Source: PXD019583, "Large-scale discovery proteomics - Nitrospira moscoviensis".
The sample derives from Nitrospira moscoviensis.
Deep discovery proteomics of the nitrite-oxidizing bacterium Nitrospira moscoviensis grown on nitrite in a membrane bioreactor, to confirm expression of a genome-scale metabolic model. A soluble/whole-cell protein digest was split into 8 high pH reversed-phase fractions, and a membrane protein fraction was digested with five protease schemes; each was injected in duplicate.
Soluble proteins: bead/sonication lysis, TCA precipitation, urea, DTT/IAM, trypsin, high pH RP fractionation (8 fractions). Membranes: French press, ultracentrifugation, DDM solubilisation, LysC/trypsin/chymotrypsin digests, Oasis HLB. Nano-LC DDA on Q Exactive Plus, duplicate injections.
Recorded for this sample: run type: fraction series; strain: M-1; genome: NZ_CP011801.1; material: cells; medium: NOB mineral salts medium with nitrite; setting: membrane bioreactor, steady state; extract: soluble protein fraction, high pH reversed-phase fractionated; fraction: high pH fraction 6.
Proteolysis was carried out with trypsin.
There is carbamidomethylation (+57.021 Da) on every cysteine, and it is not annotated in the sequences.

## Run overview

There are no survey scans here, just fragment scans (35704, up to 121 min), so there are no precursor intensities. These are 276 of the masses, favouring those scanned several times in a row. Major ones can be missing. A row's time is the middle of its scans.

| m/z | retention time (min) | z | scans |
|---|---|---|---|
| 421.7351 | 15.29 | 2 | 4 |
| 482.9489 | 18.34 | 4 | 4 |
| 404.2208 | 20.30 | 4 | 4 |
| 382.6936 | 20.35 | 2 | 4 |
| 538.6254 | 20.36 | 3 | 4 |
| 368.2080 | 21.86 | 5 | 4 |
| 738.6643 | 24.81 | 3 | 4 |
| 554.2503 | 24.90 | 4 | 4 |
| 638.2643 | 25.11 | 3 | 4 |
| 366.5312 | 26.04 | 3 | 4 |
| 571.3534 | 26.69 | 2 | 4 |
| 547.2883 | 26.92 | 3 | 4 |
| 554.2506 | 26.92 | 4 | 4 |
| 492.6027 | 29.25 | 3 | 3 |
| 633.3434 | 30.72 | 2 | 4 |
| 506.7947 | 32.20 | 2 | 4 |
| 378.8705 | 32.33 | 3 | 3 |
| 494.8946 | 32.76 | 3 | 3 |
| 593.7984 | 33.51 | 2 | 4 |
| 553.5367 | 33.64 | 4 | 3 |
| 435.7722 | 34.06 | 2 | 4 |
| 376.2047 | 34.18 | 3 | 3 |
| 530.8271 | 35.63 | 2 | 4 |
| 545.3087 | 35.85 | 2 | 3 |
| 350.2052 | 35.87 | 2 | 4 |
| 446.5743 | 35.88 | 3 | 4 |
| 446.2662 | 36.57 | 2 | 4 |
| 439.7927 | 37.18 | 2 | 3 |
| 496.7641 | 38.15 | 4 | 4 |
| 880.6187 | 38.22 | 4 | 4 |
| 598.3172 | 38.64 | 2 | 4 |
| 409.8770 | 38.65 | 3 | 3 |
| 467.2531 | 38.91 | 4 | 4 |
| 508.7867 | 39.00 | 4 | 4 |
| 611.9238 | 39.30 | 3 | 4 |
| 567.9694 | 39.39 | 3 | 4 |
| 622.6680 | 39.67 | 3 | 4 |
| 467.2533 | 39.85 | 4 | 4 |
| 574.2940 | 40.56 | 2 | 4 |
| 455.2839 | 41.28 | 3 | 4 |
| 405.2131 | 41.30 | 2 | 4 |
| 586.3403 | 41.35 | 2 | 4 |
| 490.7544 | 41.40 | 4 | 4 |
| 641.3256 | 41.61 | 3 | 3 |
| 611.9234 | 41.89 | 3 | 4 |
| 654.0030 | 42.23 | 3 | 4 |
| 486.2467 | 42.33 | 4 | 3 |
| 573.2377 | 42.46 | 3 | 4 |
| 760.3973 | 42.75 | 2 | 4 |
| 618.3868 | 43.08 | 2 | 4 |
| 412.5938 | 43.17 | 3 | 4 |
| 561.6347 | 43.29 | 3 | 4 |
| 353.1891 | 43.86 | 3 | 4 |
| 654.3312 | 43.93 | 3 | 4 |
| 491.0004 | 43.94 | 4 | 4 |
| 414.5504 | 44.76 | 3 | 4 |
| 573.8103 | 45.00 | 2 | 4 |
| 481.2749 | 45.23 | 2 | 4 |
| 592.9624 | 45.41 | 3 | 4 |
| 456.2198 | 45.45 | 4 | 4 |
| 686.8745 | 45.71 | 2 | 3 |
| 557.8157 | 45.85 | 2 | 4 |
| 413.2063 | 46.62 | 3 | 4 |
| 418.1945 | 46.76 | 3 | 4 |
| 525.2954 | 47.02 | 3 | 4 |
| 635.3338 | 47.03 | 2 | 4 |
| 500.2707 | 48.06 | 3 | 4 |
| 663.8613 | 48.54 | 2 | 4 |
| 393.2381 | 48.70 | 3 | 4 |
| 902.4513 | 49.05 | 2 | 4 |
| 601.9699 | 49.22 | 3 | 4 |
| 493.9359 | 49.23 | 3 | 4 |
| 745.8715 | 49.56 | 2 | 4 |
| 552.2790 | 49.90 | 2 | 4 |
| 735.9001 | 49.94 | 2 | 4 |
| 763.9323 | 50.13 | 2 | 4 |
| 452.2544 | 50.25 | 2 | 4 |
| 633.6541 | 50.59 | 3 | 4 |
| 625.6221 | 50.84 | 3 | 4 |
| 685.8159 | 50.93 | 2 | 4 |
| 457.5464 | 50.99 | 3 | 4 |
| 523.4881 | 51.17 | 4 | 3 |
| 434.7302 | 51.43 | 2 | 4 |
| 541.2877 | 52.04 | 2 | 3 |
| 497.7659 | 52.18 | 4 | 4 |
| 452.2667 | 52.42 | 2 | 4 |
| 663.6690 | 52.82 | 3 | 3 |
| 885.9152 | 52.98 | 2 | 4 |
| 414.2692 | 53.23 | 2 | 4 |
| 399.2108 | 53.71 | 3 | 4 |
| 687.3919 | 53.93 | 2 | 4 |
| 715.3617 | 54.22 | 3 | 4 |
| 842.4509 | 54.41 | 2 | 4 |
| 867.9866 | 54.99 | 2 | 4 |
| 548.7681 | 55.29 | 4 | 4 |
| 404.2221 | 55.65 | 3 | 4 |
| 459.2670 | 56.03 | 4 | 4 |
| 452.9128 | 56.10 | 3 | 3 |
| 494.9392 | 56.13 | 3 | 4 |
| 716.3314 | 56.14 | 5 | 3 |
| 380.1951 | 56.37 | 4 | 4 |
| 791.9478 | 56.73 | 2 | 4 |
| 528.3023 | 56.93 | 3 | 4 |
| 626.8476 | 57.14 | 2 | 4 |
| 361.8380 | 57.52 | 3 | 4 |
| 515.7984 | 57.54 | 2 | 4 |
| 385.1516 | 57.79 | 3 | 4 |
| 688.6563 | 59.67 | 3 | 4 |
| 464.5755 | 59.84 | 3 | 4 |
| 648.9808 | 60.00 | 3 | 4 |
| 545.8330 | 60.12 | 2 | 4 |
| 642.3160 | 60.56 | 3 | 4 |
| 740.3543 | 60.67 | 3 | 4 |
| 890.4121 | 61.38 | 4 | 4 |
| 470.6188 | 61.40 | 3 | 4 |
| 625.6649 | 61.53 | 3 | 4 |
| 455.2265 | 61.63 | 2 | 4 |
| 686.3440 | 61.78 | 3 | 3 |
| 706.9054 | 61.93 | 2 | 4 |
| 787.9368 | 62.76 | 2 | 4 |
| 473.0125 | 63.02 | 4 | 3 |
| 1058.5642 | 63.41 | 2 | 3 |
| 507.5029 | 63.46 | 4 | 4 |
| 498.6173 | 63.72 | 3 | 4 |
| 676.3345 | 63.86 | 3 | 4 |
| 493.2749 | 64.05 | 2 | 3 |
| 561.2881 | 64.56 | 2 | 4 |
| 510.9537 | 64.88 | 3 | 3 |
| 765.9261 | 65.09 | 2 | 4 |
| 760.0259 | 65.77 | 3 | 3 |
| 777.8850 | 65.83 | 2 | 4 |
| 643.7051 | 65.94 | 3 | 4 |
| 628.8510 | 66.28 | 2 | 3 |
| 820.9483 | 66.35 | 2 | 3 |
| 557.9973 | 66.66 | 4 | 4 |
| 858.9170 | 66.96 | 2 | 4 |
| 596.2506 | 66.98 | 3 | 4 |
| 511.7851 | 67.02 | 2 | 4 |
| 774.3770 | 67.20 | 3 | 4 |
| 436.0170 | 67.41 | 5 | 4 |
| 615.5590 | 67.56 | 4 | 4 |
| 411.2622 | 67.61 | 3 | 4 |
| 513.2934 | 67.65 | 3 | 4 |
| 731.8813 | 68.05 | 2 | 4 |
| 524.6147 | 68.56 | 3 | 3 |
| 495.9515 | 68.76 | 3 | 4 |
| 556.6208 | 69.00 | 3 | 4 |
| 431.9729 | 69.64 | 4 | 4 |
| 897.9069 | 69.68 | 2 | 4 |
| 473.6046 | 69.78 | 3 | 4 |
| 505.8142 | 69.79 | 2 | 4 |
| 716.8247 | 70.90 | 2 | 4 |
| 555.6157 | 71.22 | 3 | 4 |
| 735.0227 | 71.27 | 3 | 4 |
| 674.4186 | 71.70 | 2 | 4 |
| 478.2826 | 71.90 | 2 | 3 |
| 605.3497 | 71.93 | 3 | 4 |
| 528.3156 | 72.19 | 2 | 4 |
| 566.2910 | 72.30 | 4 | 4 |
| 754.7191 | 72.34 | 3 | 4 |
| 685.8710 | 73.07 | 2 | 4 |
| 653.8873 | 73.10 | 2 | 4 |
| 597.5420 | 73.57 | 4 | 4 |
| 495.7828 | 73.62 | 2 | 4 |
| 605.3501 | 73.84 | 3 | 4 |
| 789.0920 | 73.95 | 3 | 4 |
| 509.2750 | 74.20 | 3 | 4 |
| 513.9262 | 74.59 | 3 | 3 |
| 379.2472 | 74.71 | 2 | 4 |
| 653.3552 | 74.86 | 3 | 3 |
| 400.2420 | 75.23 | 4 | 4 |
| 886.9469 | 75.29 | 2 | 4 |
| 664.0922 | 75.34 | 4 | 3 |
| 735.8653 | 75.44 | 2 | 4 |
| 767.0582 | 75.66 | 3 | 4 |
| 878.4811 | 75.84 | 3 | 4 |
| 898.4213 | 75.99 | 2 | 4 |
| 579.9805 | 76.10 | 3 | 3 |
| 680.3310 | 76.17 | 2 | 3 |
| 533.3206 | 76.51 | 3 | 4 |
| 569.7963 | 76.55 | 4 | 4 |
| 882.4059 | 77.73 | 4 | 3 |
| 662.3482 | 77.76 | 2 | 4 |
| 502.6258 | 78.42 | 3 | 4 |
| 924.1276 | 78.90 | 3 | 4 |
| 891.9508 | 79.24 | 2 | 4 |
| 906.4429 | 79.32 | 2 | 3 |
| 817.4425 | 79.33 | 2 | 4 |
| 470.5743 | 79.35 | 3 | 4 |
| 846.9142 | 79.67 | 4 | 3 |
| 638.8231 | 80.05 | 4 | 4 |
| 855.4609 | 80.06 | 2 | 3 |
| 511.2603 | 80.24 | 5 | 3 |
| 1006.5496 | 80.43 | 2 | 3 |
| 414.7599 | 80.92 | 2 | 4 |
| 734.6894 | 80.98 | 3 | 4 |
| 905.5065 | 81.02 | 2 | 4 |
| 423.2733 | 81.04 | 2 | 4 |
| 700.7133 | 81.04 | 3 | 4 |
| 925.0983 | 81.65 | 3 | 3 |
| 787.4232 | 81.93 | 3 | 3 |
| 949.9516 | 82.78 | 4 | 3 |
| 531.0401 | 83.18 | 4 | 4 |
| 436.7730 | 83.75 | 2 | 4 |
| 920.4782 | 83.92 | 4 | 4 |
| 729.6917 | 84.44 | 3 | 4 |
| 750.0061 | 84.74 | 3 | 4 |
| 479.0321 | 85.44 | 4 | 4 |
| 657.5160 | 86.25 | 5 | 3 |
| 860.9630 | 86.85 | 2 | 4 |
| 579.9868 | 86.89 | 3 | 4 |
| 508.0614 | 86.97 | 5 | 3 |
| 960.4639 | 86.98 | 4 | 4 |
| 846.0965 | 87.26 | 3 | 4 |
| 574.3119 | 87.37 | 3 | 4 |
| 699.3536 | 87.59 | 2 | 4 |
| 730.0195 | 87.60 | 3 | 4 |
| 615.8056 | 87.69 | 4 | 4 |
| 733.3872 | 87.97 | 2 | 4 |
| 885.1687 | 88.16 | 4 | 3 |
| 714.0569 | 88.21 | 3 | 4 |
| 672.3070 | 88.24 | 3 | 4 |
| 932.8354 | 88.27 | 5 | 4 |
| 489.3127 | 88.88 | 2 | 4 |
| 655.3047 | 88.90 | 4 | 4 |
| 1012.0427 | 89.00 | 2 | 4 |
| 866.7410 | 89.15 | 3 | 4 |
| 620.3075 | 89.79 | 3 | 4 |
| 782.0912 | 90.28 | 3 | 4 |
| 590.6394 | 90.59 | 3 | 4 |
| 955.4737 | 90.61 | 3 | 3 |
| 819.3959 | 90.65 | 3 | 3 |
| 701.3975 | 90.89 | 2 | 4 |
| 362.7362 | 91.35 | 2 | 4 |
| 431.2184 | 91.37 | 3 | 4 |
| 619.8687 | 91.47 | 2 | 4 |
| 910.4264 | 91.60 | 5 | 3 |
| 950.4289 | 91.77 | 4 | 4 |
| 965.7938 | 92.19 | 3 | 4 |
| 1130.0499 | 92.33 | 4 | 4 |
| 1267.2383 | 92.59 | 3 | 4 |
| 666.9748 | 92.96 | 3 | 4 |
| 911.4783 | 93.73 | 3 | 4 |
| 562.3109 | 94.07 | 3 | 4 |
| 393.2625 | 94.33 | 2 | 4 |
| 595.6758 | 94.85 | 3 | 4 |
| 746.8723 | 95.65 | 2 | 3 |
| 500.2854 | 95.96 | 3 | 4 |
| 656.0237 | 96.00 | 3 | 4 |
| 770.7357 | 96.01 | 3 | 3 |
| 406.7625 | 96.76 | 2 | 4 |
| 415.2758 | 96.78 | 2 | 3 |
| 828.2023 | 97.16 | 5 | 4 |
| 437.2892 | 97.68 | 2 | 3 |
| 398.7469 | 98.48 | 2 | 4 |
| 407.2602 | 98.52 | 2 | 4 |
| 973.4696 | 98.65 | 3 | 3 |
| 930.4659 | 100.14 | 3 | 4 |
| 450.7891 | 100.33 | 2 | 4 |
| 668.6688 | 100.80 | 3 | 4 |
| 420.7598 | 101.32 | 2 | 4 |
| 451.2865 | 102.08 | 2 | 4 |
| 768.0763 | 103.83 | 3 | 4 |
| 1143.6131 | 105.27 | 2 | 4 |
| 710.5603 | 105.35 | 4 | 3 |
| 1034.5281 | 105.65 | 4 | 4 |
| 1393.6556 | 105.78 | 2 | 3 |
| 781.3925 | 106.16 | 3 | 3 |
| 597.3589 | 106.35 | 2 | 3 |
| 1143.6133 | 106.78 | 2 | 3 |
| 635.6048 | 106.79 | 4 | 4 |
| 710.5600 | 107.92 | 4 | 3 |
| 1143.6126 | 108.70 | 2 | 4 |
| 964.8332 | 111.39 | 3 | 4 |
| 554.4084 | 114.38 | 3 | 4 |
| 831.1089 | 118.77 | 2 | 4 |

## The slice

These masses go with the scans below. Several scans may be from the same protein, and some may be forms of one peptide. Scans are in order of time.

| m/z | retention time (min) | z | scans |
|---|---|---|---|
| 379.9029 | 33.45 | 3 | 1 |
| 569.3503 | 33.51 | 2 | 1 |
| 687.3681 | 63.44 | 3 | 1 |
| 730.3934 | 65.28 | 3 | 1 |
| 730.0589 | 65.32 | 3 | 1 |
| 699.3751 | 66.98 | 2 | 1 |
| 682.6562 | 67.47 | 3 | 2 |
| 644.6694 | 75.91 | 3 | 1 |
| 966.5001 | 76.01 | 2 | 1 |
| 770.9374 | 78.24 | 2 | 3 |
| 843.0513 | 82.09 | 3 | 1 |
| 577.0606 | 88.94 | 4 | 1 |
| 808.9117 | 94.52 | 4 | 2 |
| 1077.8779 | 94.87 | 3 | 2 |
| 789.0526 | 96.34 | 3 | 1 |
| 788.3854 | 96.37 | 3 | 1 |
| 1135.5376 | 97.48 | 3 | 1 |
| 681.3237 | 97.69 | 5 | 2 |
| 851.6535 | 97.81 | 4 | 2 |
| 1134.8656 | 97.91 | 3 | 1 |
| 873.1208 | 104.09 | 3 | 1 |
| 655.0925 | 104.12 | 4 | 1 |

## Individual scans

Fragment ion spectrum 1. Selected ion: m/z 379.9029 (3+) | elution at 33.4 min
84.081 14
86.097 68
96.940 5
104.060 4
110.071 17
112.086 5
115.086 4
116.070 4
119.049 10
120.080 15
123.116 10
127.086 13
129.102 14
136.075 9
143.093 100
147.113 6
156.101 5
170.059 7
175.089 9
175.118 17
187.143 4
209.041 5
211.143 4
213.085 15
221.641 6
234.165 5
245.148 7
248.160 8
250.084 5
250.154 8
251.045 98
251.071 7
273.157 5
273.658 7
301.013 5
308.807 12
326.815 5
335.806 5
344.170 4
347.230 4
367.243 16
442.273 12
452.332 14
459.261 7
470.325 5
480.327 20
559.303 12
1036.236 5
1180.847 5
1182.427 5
Candidates:
#1 RPIIVPDVTK (0.99)
Source protein: ANTAR domain-containing protein (NITMOv2_1249, A0A0K2GAP7)
What each peak is: {"K-NH3 immonium": 84.081, "L/I immonium": 86.097, "R-NH3 immonium": 112.086, "y2-NH3++": 116.070, "y1-H2O": 129.102, "y1": 147.113, "b3-H2O++": 175.118, "y2": 248.160, "y3": 347.230, "b3": 367.243, "a4": 452.332, "b4": 480.327, "y5": 559.303}

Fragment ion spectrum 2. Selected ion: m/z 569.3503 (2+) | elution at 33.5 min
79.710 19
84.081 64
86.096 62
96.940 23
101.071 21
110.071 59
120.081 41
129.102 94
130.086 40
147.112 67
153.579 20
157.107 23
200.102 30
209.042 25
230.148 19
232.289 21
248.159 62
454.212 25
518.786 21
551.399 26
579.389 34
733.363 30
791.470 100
Candidates:
#1 RPIIVPDVTK (0.90)
Source protein: ANTAR domain-containing protein (NITMOv2_1249, A0A0K2GAP7)
What each peak is: {"K-NH3 immonium": 84.081, "L/I immonium": 86.096, "y1-H2O": 129.102, "y1-NH3": 130.086, "y1": 147.112, "y2-H2O": 230.148, "y2": 248.159, "a5": 551.399, "b5": 579.389, "b7": 791.470}

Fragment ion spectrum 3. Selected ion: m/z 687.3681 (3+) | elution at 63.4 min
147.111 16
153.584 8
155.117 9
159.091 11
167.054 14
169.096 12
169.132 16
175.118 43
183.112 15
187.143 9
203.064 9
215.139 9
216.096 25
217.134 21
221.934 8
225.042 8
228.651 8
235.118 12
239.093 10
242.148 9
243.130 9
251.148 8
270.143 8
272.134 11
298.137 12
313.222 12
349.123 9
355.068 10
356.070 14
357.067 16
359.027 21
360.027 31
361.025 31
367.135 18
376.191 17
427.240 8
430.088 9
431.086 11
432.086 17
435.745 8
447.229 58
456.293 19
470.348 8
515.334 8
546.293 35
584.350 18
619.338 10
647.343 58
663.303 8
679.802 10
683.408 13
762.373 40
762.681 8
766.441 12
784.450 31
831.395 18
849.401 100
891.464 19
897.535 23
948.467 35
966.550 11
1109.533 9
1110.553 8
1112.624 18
Candidates:
#1 KALQLETLSQVSDTVASNR (0.99)
Source protein: ANTAR domain-containing protein (NITMOv2_1249, A0A0K2GAP7)
What each peak is: {"y1": 175.118, "b2-NH3": 183.112, "int TL-CO": 187.143, "int SD": 203.064, "int TL": 215.139, "int SQ": 216.096, "int LQ": 242.148, "int LE": 243.130, "y2-NH3": 272.134, "b3": 313.222, "y3": 376.191, "y4": 447.229, "y5": 546.293, "y6": 647.343, "b6": 683.408, "y7": 762.373, "b7-H2O": 766.441, "b7": 784.450, "y8-H2O": 831.395, "y8": 849.401, "b8": 897.535, "y9": 948.467, "b9-H2O": 966.550, "b10": 1112.624}

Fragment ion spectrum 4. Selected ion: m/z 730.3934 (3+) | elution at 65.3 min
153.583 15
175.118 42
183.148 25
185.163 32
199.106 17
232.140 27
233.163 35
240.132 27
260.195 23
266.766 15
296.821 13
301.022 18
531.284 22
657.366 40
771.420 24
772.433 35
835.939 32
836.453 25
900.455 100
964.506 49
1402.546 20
Candidates:
#1 FLKEELDRGQSIGALAVEGR as its M+1 isotope (0.90)
Source protein: Putative Regulatory protein, MerR family (NITMOv2_0130, A0A0K2G6L3)
What each peak is: {"y1": 175.118, "y2": 232.140, "a2": 233.163, "y5": 531.284, "y13++": 657.366, "y15++": 771.420, "y8": 772.433, "y16++": 835.939, "y17++": 900.455, "y18++": 964.506}

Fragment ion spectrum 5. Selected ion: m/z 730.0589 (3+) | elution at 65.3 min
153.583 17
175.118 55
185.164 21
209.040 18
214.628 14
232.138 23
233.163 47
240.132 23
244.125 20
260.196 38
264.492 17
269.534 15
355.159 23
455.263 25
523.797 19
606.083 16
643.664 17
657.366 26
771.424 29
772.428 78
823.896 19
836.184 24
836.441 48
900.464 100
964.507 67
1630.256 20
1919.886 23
Candidates:
#1 FLKEELDRGQSIGALAVEGR (0.90)
Source protein: Putative Regulatory protein, MerR family (NITMOv2_0130, A0A0K2G6L3)
What each peak is: {"y1": 175.118, "y2": 232.138, "a2": 233.163, "y13++": 657.366, "y15++": 771.424, "y8": 772.428, "y17++": 900.464, "y18++": 964.507}

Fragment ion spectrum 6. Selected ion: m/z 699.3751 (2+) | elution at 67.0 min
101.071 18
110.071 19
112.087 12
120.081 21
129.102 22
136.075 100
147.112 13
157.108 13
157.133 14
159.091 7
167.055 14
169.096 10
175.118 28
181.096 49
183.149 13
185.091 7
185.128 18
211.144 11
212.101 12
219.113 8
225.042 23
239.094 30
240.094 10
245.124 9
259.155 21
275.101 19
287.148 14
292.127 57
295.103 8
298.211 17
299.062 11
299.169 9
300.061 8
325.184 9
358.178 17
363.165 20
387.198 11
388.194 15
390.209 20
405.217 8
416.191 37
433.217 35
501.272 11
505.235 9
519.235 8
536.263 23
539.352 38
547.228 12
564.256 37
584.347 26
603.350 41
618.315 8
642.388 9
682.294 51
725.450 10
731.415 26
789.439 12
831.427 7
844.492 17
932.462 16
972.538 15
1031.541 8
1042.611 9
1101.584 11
Candidates:
#1 YQAFVSVPIM(ox)VK (0.90)
Source protein: ANTAR domain-containing protein (NITMOv2_1249, A0A0K2GAP7)
What each peak is: {"Q immonium": 101.071, "F immonium": 120.081, "y1-H2O": 129.102, "Y immonium": 136.075, "y1": 147.112, "b2-NH3": 275.101, "b2": 292.127, "int PIM(ox)": 358.178, "b3": 363.165, "y5-CH4SO": 539.352, "y5": 603.350, "y7-CH4SO": 725.450}

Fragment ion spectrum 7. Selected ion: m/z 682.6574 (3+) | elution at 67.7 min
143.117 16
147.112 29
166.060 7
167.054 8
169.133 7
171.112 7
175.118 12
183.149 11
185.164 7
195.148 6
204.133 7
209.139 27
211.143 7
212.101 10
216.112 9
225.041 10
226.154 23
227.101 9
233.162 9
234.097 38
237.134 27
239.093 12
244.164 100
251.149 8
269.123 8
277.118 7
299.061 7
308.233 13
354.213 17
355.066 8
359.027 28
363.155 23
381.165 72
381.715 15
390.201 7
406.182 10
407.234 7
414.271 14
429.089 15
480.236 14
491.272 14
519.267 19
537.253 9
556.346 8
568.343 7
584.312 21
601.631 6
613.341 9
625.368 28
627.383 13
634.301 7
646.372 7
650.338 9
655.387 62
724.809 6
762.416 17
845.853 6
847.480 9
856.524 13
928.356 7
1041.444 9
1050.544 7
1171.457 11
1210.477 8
Candidates:
#1 GWHVGICDMDIHGPNIPK (0.99)
Source protein: Iron-sulfur cluster carrier protein (nubp, A0A0K2GGU8)
What each peak is: {"y1": 147.112, "a2": 216.112, "y2-H2O": 226.154, "y2": 244.164, "int GPN": 269.123, "b3-H2O": 363.155, "b3": 381.165, "y7++": 381.715, "int HGPN": 406.182, "b4": 480.236, "b5": 537.253, "y5": 568.343, "y6": 625.368, "b6": 650.338, "y7": 762.416, "b10": 1171.457}

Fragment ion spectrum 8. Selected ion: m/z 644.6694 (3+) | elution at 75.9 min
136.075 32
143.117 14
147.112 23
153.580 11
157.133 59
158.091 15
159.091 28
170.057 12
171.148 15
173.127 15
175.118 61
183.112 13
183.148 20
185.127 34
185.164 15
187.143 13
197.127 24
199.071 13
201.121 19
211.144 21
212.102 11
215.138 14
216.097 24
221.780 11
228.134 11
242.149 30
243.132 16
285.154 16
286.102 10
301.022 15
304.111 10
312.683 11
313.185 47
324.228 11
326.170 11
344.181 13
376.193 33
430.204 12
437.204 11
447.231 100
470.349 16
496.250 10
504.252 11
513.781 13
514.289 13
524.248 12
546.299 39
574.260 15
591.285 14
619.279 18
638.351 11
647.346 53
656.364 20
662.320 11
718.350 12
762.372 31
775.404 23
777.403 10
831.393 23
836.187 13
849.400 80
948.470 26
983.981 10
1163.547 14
Relative to scan 3, the neutral mass is about 128.10 Da lighter. Recurring here: scan 3's y1, y3, y4, y5, y6, y7, y8 and y9. Moved by the same mass: scan 3's b3 to 185.127 (b2 here), b7 to 656.364 (b6 here).
Candidates:
#1 ALQLETLSQVSDTVASNR (0.99)
Source protein: ANTAR domain-containing protein (NITMOv2_1249, A0A0K2GAP7)
What each peak is: {"a2": 157.133, "y1-NH3": 158.091, "int LS-CO": 173.127, "y1": 175.118, "int LS-H2O": 183.112, "b2": 185.127, "int TL-CO": 187.143, "int TL-H2O": 197.127, "int LS": 201.121, "int TL": 215.138, "int SQ": 216.097, "int QV": 228.134, "int LQ": 242.149, "int LE": 243.132, "int SDT-H2O": 286.102, "int SDT": 304.111, "b3": 313.185, "int LET-H2O": 326.170, "int LET": 344.181, "y3": 376.193, "y4-NH3": 430.204, "y4": 447.231, "y5": 546.299, "b6-H2O": 638.351, "y6": 647.346, "b6": 656.364, "y7": 762.372, "y8-H2O": 831.393, "y8": 849.400, "y9": 948.470, "y11": 1163.547}

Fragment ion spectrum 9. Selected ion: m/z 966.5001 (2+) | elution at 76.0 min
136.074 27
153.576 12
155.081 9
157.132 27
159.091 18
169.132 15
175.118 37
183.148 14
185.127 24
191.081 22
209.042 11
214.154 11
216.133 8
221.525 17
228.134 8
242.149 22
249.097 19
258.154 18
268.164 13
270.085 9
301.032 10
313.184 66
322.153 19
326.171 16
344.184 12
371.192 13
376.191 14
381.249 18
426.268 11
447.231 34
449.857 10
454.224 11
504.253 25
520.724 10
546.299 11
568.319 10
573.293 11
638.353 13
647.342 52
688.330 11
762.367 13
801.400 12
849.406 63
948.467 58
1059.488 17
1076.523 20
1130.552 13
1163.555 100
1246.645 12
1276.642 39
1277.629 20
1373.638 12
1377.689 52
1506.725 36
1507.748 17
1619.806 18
Same neutral mass as scan 8, in a different charge state and at about the same time. Shared peaks include scan 8's y3, y4, y5, y6, y7, y8, y9 and y11.
Candidates:
#1 ALQLETLSQVSDTVASNR (0.99)
Source protein: ANTAR domain-containing protein (NITMOv2_1249, A0A0K2GAP7)
What each peak is: {"a2": 157.132, "y1": 175.118, "b2": 185.127, "int LQ-CO": 214.154, "int QV": 228.134, "int LQ": 242.149, "b3": 313.184, "int QLE": 371.192, "y3": 376.191, "b4": 426.268, "y4": 447.231, "y5": 546.299, "b6-H2O": 638.353, "y6": 647.342, "y7": 762.367, "y15-H2O++": 801.400, "y8": 849.406, "y9": 948.467, "y10-NH3": 1059.488, "y10": 1076.523, "y11": 1163.555, "y12": 1276.642, "y13": 1377.689, "y14": 1506.725, "y15": 1619.806}

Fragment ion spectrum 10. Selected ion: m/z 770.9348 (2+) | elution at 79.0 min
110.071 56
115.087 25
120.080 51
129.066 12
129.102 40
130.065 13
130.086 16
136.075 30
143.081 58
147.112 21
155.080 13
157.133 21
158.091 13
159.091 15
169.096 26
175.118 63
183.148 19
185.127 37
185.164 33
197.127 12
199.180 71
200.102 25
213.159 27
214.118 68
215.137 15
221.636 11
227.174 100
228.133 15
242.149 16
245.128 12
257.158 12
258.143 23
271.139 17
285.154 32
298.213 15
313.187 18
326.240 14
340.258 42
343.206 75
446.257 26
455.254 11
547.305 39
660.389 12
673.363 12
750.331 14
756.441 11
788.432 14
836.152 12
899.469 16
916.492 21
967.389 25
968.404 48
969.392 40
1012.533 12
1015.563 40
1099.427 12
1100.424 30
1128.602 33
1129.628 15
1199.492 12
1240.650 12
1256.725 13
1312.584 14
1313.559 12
Candidates:
#1 AAAAQLVQQLTGLEK (0.99)
Source protein: Putative Response regulator (NITMOv2_1850, A0A0K2GBE2)
What each peak is: {"a2": 115.087, "y1-H2O": 129.102, "y1-NH3": 130.086, "b2": 143.081, "y1": 147.112, "b3": 214.118, "a4": 257.158, "y2-H2O": 258.143, "int AAQ": 271.139, "b4": 285.154, "int AQL": 313.187, "y4": 446.257, "y5": 547.305, "y6": 660.389, "y8-NH3": 899.469, "y8": 916.492, "y9": 1015.563, "y11": 1256.725}

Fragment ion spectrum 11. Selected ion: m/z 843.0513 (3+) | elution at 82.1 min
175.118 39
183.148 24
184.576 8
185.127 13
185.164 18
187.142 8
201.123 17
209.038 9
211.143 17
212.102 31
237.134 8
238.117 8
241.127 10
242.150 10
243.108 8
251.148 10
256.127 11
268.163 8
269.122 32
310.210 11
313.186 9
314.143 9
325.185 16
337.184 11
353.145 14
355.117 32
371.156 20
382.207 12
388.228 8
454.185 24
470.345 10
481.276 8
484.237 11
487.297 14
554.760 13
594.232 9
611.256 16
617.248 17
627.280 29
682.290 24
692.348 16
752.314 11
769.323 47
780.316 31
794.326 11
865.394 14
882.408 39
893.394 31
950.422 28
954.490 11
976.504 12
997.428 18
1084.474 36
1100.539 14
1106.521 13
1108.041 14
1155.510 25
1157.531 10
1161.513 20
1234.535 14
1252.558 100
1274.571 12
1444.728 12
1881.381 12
Candidates:
#1 GCHVYYLGPNLPASDLSAFCER as its M+1 isotope (0.99)
Source protein: Putative Regulatory protein, MerR family (NITMOv2_0130, A0A0K2G6L3)
What each peak is: {"y1": 175.118, "int LP-CO": 183.148, "int LS": 201.123, "int LP": 211.143, "int PN": 212.102, "int HV": 237.134, "int PAS-H2O": 238.117, "int PAS": 256.127, "int LGP": 268.163, "int GPN": 269.122, "int PNL": 325.185, "b3": 355.117, "int PASD": 371.156, "int LGPN": 382.207, "b4": 454.185, "int PASDL": 484.237, "y4-NH3": 594.232, "y4": 611.256, "b5": 617.248, "y5": 682.290, "y6-NH3": 752.314, "y6": 769.323, "b6": 780.316, "y7-NH3": 865.394, "y7": 882.408, "b7": 893.394, "b8": 950.422, "y8": 997.428, "y9": 1084.474, "y10": 1155.510, "b10": 1161.513, "y11-H2O": 1234.535, "y11": 1252.558}

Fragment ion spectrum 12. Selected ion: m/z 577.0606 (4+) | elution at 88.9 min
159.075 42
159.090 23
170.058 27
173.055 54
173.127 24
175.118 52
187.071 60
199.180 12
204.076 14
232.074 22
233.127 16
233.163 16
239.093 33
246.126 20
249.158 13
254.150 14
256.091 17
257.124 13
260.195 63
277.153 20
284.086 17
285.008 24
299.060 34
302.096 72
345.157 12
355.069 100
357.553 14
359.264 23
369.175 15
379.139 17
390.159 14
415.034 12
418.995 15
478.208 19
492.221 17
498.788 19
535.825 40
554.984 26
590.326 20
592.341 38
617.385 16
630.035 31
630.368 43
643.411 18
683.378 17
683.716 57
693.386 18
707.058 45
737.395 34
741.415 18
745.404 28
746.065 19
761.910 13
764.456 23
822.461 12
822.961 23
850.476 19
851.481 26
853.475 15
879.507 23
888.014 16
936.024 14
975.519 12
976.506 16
Candidates:
#1 ADACLLYLLSDRRDELILR (0.50)
Source protein: ANTAR domain-containing protein (NITMOv2_1249, A0A0K2GAP7), if the peptide is right
What each peak is: {"a2": 159.075, "y1": 175.118, "b2": 187.071, "int ACL": 345.157, "y8+++": 357.553, "y8++": 535.825, "y14+++": 592.341, "y15+++": 630.035, "y15+++ 13C": 630.368, "y5": 643.411, "y16+++": 683.378, "y11++": 693.386, "y17+++": 707.058, "y6-NH3": 741.415, "y18+++": 745.404, "y13-H2O++": 822.461, "y13-NH3++": 822.961, "y14-NH3++": 879.507, "y14++": 888.014}

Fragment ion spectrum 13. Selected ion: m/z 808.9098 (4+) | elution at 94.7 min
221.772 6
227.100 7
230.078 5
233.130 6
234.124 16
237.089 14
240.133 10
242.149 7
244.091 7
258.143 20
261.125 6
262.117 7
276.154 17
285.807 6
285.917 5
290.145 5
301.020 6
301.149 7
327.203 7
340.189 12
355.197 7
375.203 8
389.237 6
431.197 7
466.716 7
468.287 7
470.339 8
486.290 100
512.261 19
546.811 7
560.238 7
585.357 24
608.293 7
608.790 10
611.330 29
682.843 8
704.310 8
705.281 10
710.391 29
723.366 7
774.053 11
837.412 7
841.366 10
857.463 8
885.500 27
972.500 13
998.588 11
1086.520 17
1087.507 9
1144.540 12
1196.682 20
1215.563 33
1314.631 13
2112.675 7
Candidates:
#1 NFIHVVFDNEVYGTTGNQPTISNVVPLEK as its M+1 isotope (0.95)
Source protein: Sulfopyruvate decarboxylase, beta subunit (comE, A0A0K2G7V5)
What each peak is: {"int DN": 230.078, "a2": 234.124, "int NE": 244.091, "y2-H2O": 258.143, "b2": 262.117, "y2": 276.154, "int SNV": 301.149, "b3": 375.203, "y3": 389.237, "y4-H2O": 468.287, "y4": 486.290, "b4": 512.261, "y5": 585.357, "b10++": 608.293, "b10++ 13C": 608.790, "b5": 611.330, "b6": 710.391, "b7": 857.463, "y8": 885.500, "b8": 972.500, "y9": 998.588, "b9": 1086.520, "y11": 1196.682, "b10": 1215.563, "b11": 1314.631}

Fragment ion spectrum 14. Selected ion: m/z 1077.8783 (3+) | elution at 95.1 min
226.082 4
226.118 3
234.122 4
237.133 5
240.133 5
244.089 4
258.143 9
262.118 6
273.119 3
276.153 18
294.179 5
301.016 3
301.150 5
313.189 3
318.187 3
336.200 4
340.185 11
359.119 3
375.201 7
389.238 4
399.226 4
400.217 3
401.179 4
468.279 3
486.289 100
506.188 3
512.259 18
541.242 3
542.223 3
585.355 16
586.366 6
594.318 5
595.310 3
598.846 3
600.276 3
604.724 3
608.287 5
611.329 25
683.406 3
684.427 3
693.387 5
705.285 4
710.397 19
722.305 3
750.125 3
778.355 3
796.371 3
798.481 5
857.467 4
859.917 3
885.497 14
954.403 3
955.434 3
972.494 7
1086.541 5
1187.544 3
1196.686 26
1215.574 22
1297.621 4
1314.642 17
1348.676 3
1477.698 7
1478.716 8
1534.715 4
Candidates:
#1 NFIHVVFDNEVYGTTGNQPTISNVVPLEK (0.99)
Source protein: Sulfopyruvate decarboxylase, beta subunit (comE, A0A0K2G7V5)
What each peak is: {"int NE-H2O": 226.082, "int QP": 226.118, "a2": 234.122, "int HV": 237.133, "int NE": 244.089, "y2-H2O": 258.143, "b2": 262.118, "int TGN": 273.119, "y2": 276.153, "int SNV": 301.150, "int HVV": 336.200, "int PLE": 340.185, "int DNE": 359.119, "b3": 375.201, "y3": 389.238, "int SNVV": 400.217, "int TGNQ": 401.179, "y4-H2O": 468.279, "y4": 486.289, "int FDNE": 506.188, "b4": 512.259, "y5": 585.355, "y11++": 598.846, "b10++": 608.287, "b5": 611.329, "y6": 684.427, "b6": 710.397, "y7": 798.481, "b7": 857.467, "b15-H2O++": 859.917, "y8": 885.497, "b8": 972.494, "b9": 1086.541, "y11": 1196.686, "b10": 1215.574, "b11-NH3": 1297.621, "b11": 1314.642, "b12": 1477.698, "b13": 1534.715}

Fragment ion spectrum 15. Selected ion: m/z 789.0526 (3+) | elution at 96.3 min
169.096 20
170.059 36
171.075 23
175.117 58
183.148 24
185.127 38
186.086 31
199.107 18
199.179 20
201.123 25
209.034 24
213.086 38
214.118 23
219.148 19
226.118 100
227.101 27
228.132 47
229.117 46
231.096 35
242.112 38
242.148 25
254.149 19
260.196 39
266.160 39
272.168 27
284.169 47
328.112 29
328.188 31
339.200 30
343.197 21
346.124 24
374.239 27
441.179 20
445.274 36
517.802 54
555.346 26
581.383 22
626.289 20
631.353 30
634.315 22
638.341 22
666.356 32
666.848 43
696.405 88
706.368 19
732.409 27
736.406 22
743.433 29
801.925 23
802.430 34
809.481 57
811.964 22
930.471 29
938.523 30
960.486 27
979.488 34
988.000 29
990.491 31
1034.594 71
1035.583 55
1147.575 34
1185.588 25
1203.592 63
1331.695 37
Candidates:
#1 ASTEDAWASLKGGVEETWANLK as its M+2 isotope (0.99)
Source protein: Coiled coil domain-containing protein (NITMOv2_3897, A0A0K2GHF3)
What each peak is: {"int GGV": 214.118, "b3-H2O": 242.112, "y2": 260.196, "int TED-H2O": 328.112, "int TED": 346.124, "y3": 374.239, "y4": 445.274, "y5": 631.353, "y12++": 666.356, "y6": 732.409, "y15++": 801.925, "y15++ 13C": 802.430, "y17++": 930.471, "y18-NH3++": 979.488, "y18++": 988.000, "y8": 990.491, "y11-H2O": 1185.588, "y11": 1203.592, "y12": 1331.695}

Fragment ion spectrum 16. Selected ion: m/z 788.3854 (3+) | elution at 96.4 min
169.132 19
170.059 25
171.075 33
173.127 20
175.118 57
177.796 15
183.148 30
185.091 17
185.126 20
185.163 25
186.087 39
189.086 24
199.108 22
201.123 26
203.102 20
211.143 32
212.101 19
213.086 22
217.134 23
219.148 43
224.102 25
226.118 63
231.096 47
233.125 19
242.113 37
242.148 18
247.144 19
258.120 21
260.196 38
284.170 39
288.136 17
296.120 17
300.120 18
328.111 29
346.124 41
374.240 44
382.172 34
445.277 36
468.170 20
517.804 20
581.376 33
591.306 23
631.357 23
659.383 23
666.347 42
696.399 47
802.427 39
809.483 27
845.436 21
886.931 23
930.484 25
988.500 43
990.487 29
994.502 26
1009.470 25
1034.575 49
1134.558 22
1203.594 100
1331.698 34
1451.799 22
Candidates:
#1 ASTEDAWASLKGGVEETWANLK (0.90)
Source protein: Coiled coil domain-containing protein (NITMOv2_3897, A0A0K2GHF3)
What each peak is: {"b3-H2O": 242.113, "y2": 260.196, "int TED-H2O": 328.111, "int TED": 346.124, "y3": 374.240, "y4": 445.277, "y5": 631.357, "y12++": 666.347, "y17++": 930.484, "y8": 990.487, "y11": 1203.594, "y12": 1331.698}

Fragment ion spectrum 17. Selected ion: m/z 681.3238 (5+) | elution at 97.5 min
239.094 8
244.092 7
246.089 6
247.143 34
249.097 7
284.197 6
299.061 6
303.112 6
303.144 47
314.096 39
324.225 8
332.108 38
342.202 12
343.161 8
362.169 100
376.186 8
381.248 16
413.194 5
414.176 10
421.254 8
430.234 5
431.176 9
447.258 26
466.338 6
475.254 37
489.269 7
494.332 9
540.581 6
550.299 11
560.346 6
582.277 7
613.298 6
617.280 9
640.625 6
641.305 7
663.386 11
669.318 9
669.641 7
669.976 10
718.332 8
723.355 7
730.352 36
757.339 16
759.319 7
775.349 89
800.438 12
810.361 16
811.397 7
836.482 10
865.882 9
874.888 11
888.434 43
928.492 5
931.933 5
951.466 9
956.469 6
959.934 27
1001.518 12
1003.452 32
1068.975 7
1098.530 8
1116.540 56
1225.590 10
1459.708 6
Candidates:
#1 DSEVPIIGIVENMSGLECPHCHQHIEVFR (0.99)
Source protein: Iron-sulfur cluster carrier protein (nubp, A0A0K2GGU8)
What each peak is: {"int IIG": 284.197, "b3-H2O": 314.096, "int PII": 324.225, "b3": 332.108, "int IVE": 342.202, "int VEN": 343.161, "int EVF": 376.186, "int PIIG": 381.248, "y3": 421.254, "b4": 431.176, "int IEVF": 489.269, "int PIIGI": 494.332, "y12+++": 540.581, "y4": 550.299, "y9++": 613.298, "b6": 641.305, "y5": 663.386, "y16+++": 669.318, "y11++": 730.352, "y6": 800.438, "y12++": 810.361, "y13-H2O++": 865.882, "y13++": 874.888, "y7": 928.492, "y15++": 959.934, "y16++": 1003.452, "y17++": 1068.975, "y9": 1225.590, "y11": 1459.708}

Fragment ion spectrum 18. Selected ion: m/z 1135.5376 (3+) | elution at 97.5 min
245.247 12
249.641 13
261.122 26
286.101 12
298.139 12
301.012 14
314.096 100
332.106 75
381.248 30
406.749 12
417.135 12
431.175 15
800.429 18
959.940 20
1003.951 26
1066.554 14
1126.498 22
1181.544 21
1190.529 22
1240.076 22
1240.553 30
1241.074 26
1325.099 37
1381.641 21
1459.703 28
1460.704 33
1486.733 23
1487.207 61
Candidates:
#1 DSEVPIIGIVENMSGLECPHCHQHIEVFR as its M+2 isotope (0.90)
Source protein: Iron-sulfur cluster carrier protein (nubp, A0A0K2GGU8)
What each peak is: {"b3-H2O": 314.096, "b3": 332.106, "int PIIG": 381.248, "b4": 431.175, "y6": 800.429, "y15++": 959.940, "y19++": 1190.529, "y20++": 1240.076, "y22++": 1325.099, "y23++": 1381.641, "y11": 1459.703, "y11 13C": 1460.704, "y25++": 1486.733}

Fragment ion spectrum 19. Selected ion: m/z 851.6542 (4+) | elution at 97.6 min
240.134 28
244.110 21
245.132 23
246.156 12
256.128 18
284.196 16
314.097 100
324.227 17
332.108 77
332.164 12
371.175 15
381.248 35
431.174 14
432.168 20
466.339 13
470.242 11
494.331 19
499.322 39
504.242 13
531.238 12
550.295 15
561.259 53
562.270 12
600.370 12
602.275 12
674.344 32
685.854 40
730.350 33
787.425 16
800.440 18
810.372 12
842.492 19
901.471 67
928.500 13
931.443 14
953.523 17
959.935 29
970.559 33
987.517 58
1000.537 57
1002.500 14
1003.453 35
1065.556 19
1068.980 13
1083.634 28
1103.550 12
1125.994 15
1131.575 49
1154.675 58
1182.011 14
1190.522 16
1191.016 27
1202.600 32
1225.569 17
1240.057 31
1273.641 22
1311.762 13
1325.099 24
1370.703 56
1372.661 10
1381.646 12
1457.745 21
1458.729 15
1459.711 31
Candidates:
#1 DSEVPIIGIVENMSGLECPHCHQHIEVFR as its M+1 isotope (0.99)
Source protein: Iron-sulfur cluster carrier protein (nubp, A0A0K2GGU8)
What each peak is: {"int IIG": 284.196, "b3-H2O": 314.097, "int PII": 324.227, "b3": 332.108, "int PIIG": 381.248, "b4": 431.174, "int PIIGI": 494.331, "y4": 550.295, "y11++": 730.350, "y6": 800.440, "y12++": 810.372, "y7": 928.500, "y14++": 931.443, "y15++": 959.935, "y16++": 1003.453, "y8": 1065.556, "y17++": 1068.980, "y18++": 1125.994, "y19-NH3++": 1182.011, "y19++": 1190.522, "y19++ 13C": 1191.016, "y9": 1225.569, "y20++": 1240.057, "y22++": 1325.099, "y23-H2O++": 1372.661, "y23++": 1381.646, "y11": 1459.711}

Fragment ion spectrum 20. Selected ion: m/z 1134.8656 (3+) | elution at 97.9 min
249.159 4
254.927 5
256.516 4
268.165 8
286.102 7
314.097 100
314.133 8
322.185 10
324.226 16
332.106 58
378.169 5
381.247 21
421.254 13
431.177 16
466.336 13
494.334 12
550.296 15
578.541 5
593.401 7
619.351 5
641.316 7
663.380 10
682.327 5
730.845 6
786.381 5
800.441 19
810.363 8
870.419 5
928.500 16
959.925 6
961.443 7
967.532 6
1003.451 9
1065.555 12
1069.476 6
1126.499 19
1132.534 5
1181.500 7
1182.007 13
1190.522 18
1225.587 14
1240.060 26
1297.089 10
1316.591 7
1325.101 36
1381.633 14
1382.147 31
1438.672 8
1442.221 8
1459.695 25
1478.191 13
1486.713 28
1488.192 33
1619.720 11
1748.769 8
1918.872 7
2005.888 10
The same neutral mass as scan 17, at another charge and at about the same time. Recurring here: that scan's y5, y6, y7, y9, y11, y12++, y15++ and y16++.
Candidates:
#1 DSEVPIIGIVENMSGLECPHCHQHIEVFR (0.99)
Source protein: Iron-sulfur cluster carrier protein (nubp, A0A0K2GGU8)
What each peak is: {"b3-H2O": 314.097, "y2": 322.185, "int PII": 324.226, "b3": 332.106, "int PIIG": 381.247, "y3": 421.254, "b4": 431.177, "int PIIGI": 494.334, "y4": 550.296, "int PIIGIV": 593.401, "b6": 641.316, "y5": 663.380, "y6": 800.441, "y12++": 810.363, "y7": 928.500, "y15++": 959.925, "y16++": 1003.451, "y8": 1065.555, "y19-H2O++": 1181.500, "y19-NH3++": 1182.007, "y19++": 1190.522, "y9": 1225.587, "y20++": 1240.060, "y22-NH3++": 1316.591, "y22++": 1325.101, "y23++": 1381.633, "y23++ 13C": 1382.147, "y11": 1459.695, "y25-NH3++": 1478.191, "y25++": 1486.713, "y12": 1619.720, "y13": 1748.769, "y15": 1918.872, "y16": 2005.888}

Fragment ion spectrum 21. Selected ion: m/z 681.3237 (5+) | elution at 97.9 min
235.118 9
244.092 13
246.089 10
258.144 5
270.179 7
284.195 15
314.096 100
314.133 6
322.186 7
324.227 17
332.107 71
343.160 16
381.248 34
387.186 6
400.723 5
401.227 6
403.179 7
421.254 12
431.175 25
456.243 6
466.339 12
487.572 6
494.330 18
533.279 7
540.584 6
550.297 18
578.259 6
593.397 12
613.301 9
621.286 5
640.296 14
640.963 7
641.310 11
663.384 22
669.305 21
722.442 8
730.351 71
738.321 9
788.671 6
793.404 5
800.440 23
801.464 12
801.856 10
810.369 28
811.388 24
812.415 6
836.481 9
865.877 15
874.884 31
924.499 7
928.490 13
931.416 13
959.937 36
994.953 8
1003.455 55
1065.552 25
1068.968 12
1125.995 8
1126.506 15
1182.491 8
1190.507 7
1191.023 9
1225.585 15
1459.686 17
Same precursor as scan 17 and at about the same time. The peaks in common include that scan's y11++, y12++, y12+++, y13++, y15++, y16++, y16+++ and y17++.
Candidates:
#1 DSEVPIIGIVENMSGLECPHCHQHIEVFR (0.99)
Source protein: Iron-sulfur cluster carrier protein (nubp, A0A0K2GGU8)
What each peak is: {"int PH": 235.118, "int EN": 244.092, "int NM": 246.089, "int SGL": 258.144, "int GIV": 270.179, "int IIG": 284.195, "b3-H2O": 314.096, "y2": 322.186, "int PII": 324.227, "b3": 332.107, "int VEN": 343.160, "int PIIG": 381.248, "int SGLE": 387.186, "y6++": 400.723, "a4": 403.179, "y3": 421.254, "b4": 431.175, "y7-NH3++": 456.243, "int PIIGI": 494.330, "y8++": 533.279, "y12+++": 540.584, "y4": 550.297, "int PIIGIV": 593.397, "y9++": 613.301, "y14+++": 621.286, "y15+++": 640.296, "b6": 641.310, "y5": 663.384, "y16+++": 669.305, "y11++": 730.351, "b8-H2O": 793.404, "y6": 800.440, "y12-NH3++": 801.856, "y12++": 810.369, "y13-H2O++": 865.877, "y13++": 874.884, "b9": 924.499, "y7": 928.490, "y14++": 931.416, "y15++": 959.937, "y16-NH3++": 994.953, "y16++": 1003.455, "y8": 1065.552, "y17++": 1068.968, "y18++": 1125.995, "y18++ 13C": 1126.506, "y19++": 1190.507, "y9": 1225.585, "y11": 1459.686}

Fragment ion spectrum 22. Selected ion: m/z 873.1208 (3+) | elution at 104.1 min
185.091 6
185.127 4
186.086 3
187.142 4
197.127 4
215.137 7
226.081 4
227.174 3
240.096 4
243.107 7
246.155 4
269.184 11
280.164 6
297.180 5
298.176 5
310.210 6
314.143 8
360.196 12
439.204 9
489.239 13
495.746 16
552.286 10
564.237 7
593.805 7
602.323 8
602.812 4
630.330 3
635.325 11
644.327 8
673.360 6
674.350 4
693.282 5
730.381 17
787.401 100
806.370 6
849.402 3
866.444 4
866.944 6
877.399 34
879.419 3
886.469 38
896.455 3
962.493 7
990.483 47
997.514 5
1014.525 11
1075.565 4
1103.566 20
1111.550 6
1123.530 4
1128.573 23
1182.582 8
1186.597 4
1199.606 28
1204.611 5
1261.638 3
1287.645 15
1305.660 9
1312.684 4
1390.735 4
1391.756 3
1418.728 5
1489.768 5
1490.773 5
Candidates:
#1 YREDELALLTTIANQVGGAIENAR (0.99)
Source protein: ANTAR domain-containing protein (NITMOv2_1249, A0A0K2GAP7)
What each peak is: {"int LA": 185.127, "int AN": 186.086, "int LT-CO": 187.142, "int LT-H2O": 197.127, "int LT": 215.137, "int LL": 227.174, "int NQ": 243.107, "y2": 246.155, "int ANQ": 314.143, "y3": 360.196, "b7++": 439.204, "y4": 489.239, "b8++": 495.746, "b9++": 552.286, "b4": 564.237, "b10-H2O++": 593.805, "y5": 602.323, "b10++": 602.812, "b11-H2O++": 644.327, "y6": 673.360, "b5": 693.282, "y7": 730.381, "y8": 787.401, "b6": 806.370, "a7": 849.402, "b15++": 866.444, "b15++ 13C": 866.944, "b7": 877.399, "y9": 886.469, "a8": 962.493, "b8": 990.483, "y10": 1014.525, "a9": 1075.565, "b9": 1103.566, "y11-NH3": 1111.550, "y11": 1128.573, "y12-NH3": 1182.582, "b22++": 1186.597, "y12": 1199.606, "b10": 1204.611, "b11-H2O": 1287.645, "b11": 1305.660, "y13": 1312.684, "b13": 1489.768, "b13 13C": 1490.773}

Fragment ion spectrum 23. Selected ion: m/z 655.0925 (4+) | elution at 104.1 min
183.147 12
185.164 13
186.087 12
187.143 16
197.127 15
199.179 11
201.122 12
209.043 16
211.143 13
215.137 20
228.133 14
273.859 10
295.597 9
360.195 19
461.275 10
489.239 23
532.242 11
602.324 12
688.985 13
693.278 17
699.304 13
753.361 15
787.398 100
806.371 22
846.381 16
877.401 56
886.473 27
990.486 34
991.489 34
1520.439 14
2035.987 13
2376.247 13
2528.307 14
Same neutral mass as scan 22, at another charge and at about the same time. Shared peaks include scan 22's b6, b7, b8, y3, y4, y5, y8 and y9.
Candidates:
#1 YREDELALLTTIANQVGGAIENAR (0.90)
Source protein: ANTAR domain-containing protein (NITMOv2_1249, A0A0K2GAP7)
What each peak is: {"int AN": 186.087, "int LT-CO": 187.143, "int LT-H2O": 197.127, "int LT": 215.137, "int QV": 228.133, "y3": 360.195, "y4": 489.239, "y5": 602.324, "b5": 693.278, "y8": 787.398, "b6": 806.371, "b7": 877.401, "y9": 886.473, "b8": 990.486, "b8 13C": 991.489}

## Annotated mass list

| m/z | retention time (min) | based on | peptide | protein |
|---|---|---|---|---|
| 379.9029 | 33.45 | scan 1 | RPIIVPDVTK | ANTAR domain-containing protein (A0A0K2GAP7) |
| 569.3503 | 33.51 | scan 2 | RPIIVPDVTK | ANTAR domain-containing protein (A0A0K2GAP7) |
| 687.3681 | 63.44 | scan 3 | KALQLETLSQVSDTVASNR | ANTAR domain-containing protein (A0A0K2GAP7) |
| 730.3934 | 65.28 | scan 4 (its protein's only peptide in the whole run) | FLKEELDRGQSIGALAVEGR as its M+1 isotope | Putative Regulatory protein, MerR family (A0A0K2G6L3) (rests on one peptide) |
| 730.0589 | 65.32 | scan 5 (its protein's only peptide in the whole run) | FLKEELDRGQSIGALAVEGR | Putative Regulatory protein, MerR family (A0A0K2G6L3) (rests on one peptide) |
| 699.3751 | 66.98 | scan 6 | YQAFVSVPIM(ox)VK | ANTAR domain-containing protein (A0A0K2GAP7) |
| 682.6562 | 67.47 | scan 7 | GWHVGICDMDIHGPNIPK | nubp |
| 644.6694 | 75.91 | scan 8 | ALQLETLSQVSDTVASNR | ANTAR domain-containing protein (A0A0K2GAP7) |
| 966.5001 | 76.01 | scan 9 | ALQLETLSQVSDTVASNR | ANTAR domain-containing protein (A0A0K2GAP7) |
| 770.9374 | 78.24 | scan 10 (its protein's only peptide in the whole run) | AAAAQLVQQLTGLEK | Putative Response regulator (A0A0K2GBE2) (rests on one peptide) |
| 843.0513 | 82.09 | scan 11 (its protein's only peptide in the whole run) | GCHVYYLGPNLPASDLSAFCER as its M+1 isotope | Putative Regulatory protein, MerR family (A0A0K2G6L3) (rests on one peptide) |
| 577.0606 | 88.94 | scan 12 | ADACLLYLLSDRRDELILR (uncertain) | ANTAR domain-containing protein (A0A0K2GAP7), if the peptide is right |
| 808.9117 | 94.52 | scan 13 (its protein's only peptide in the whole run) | NFIHVVFDNEVYGTTGNQPTISNVVPLEK as its M+1 isotope | comE (rests on one peptide) |
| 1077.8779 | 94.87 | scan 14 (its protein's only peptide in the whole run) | NFIHVVFDNEVYGTTGNQPTISNVVPLEK | comE (rests on one peptide) |
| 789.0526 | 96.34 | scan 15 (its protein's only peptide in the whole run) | ASTEDAWASLKGGVEETWANLK as its M+2 isotope | Coiled coil domain-containing protein (A0A0K2GHF3) (rests on one peptide) |
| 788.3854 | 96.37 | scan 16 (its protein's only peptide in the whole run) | ASTEDAWASLKGGVEETWANLK | Coiled coil domain-containing protein (A0A0K2GHF3) (rests on one peptide) |
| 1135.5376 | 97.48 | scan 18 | DSEVPIIGIVENMSGLECPHCHQHIEVFR as its M+2 isotope | nubp |
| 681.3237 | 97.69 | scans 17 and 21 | DSEVPIIGIVENMSGLECPHCHQHIEVFR | nubp |
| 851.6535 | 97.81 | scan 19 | DSEVPIIGIVENMSGLECPHCHQHIEVFR as its M+1 isotope | nubp |
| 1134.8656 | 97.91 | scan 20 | DSEVPIIGIVENMSGLECPHCHQHIEVFR | nubp |
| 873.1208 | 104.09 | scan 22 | YREDELALLTTIANQVGGAIENAR | ANTAR domain-containing protein (A0A0K2GAP7) |
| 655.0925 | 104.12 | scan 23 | YREDELALLTTIANQVGGAIENAR | ANTAR domain-containing protein (A0A0K2GAP7) |

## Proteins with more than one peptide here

- Scans 1, 2, 3, 6, 8, 9, 22 and 23: 5 peptides of ANTAR domain-containing protein (NITMOv2_1249, A0A0K2GAP7). These scans cover residues 128-139, 156-179, 187-205 and 272-281 of its 420 residues. Scan 12 may belong here too.
- Scans 4, 5 and 11: 2 peptides of Putative Regulatory protein, MerR family (NITMOv2_0130, A0A0K2G6L3). These scans cover residues 52-71 and 205-226 of its 306 residues.
- Scans 7, 17, 18, 19, 20 and 21: 2 peptides of Iron-sulfur cluster carrier protein (nubp, A0A0K2GGU8). These scans cover residues 83-100 and 215-243 of its 319 residues.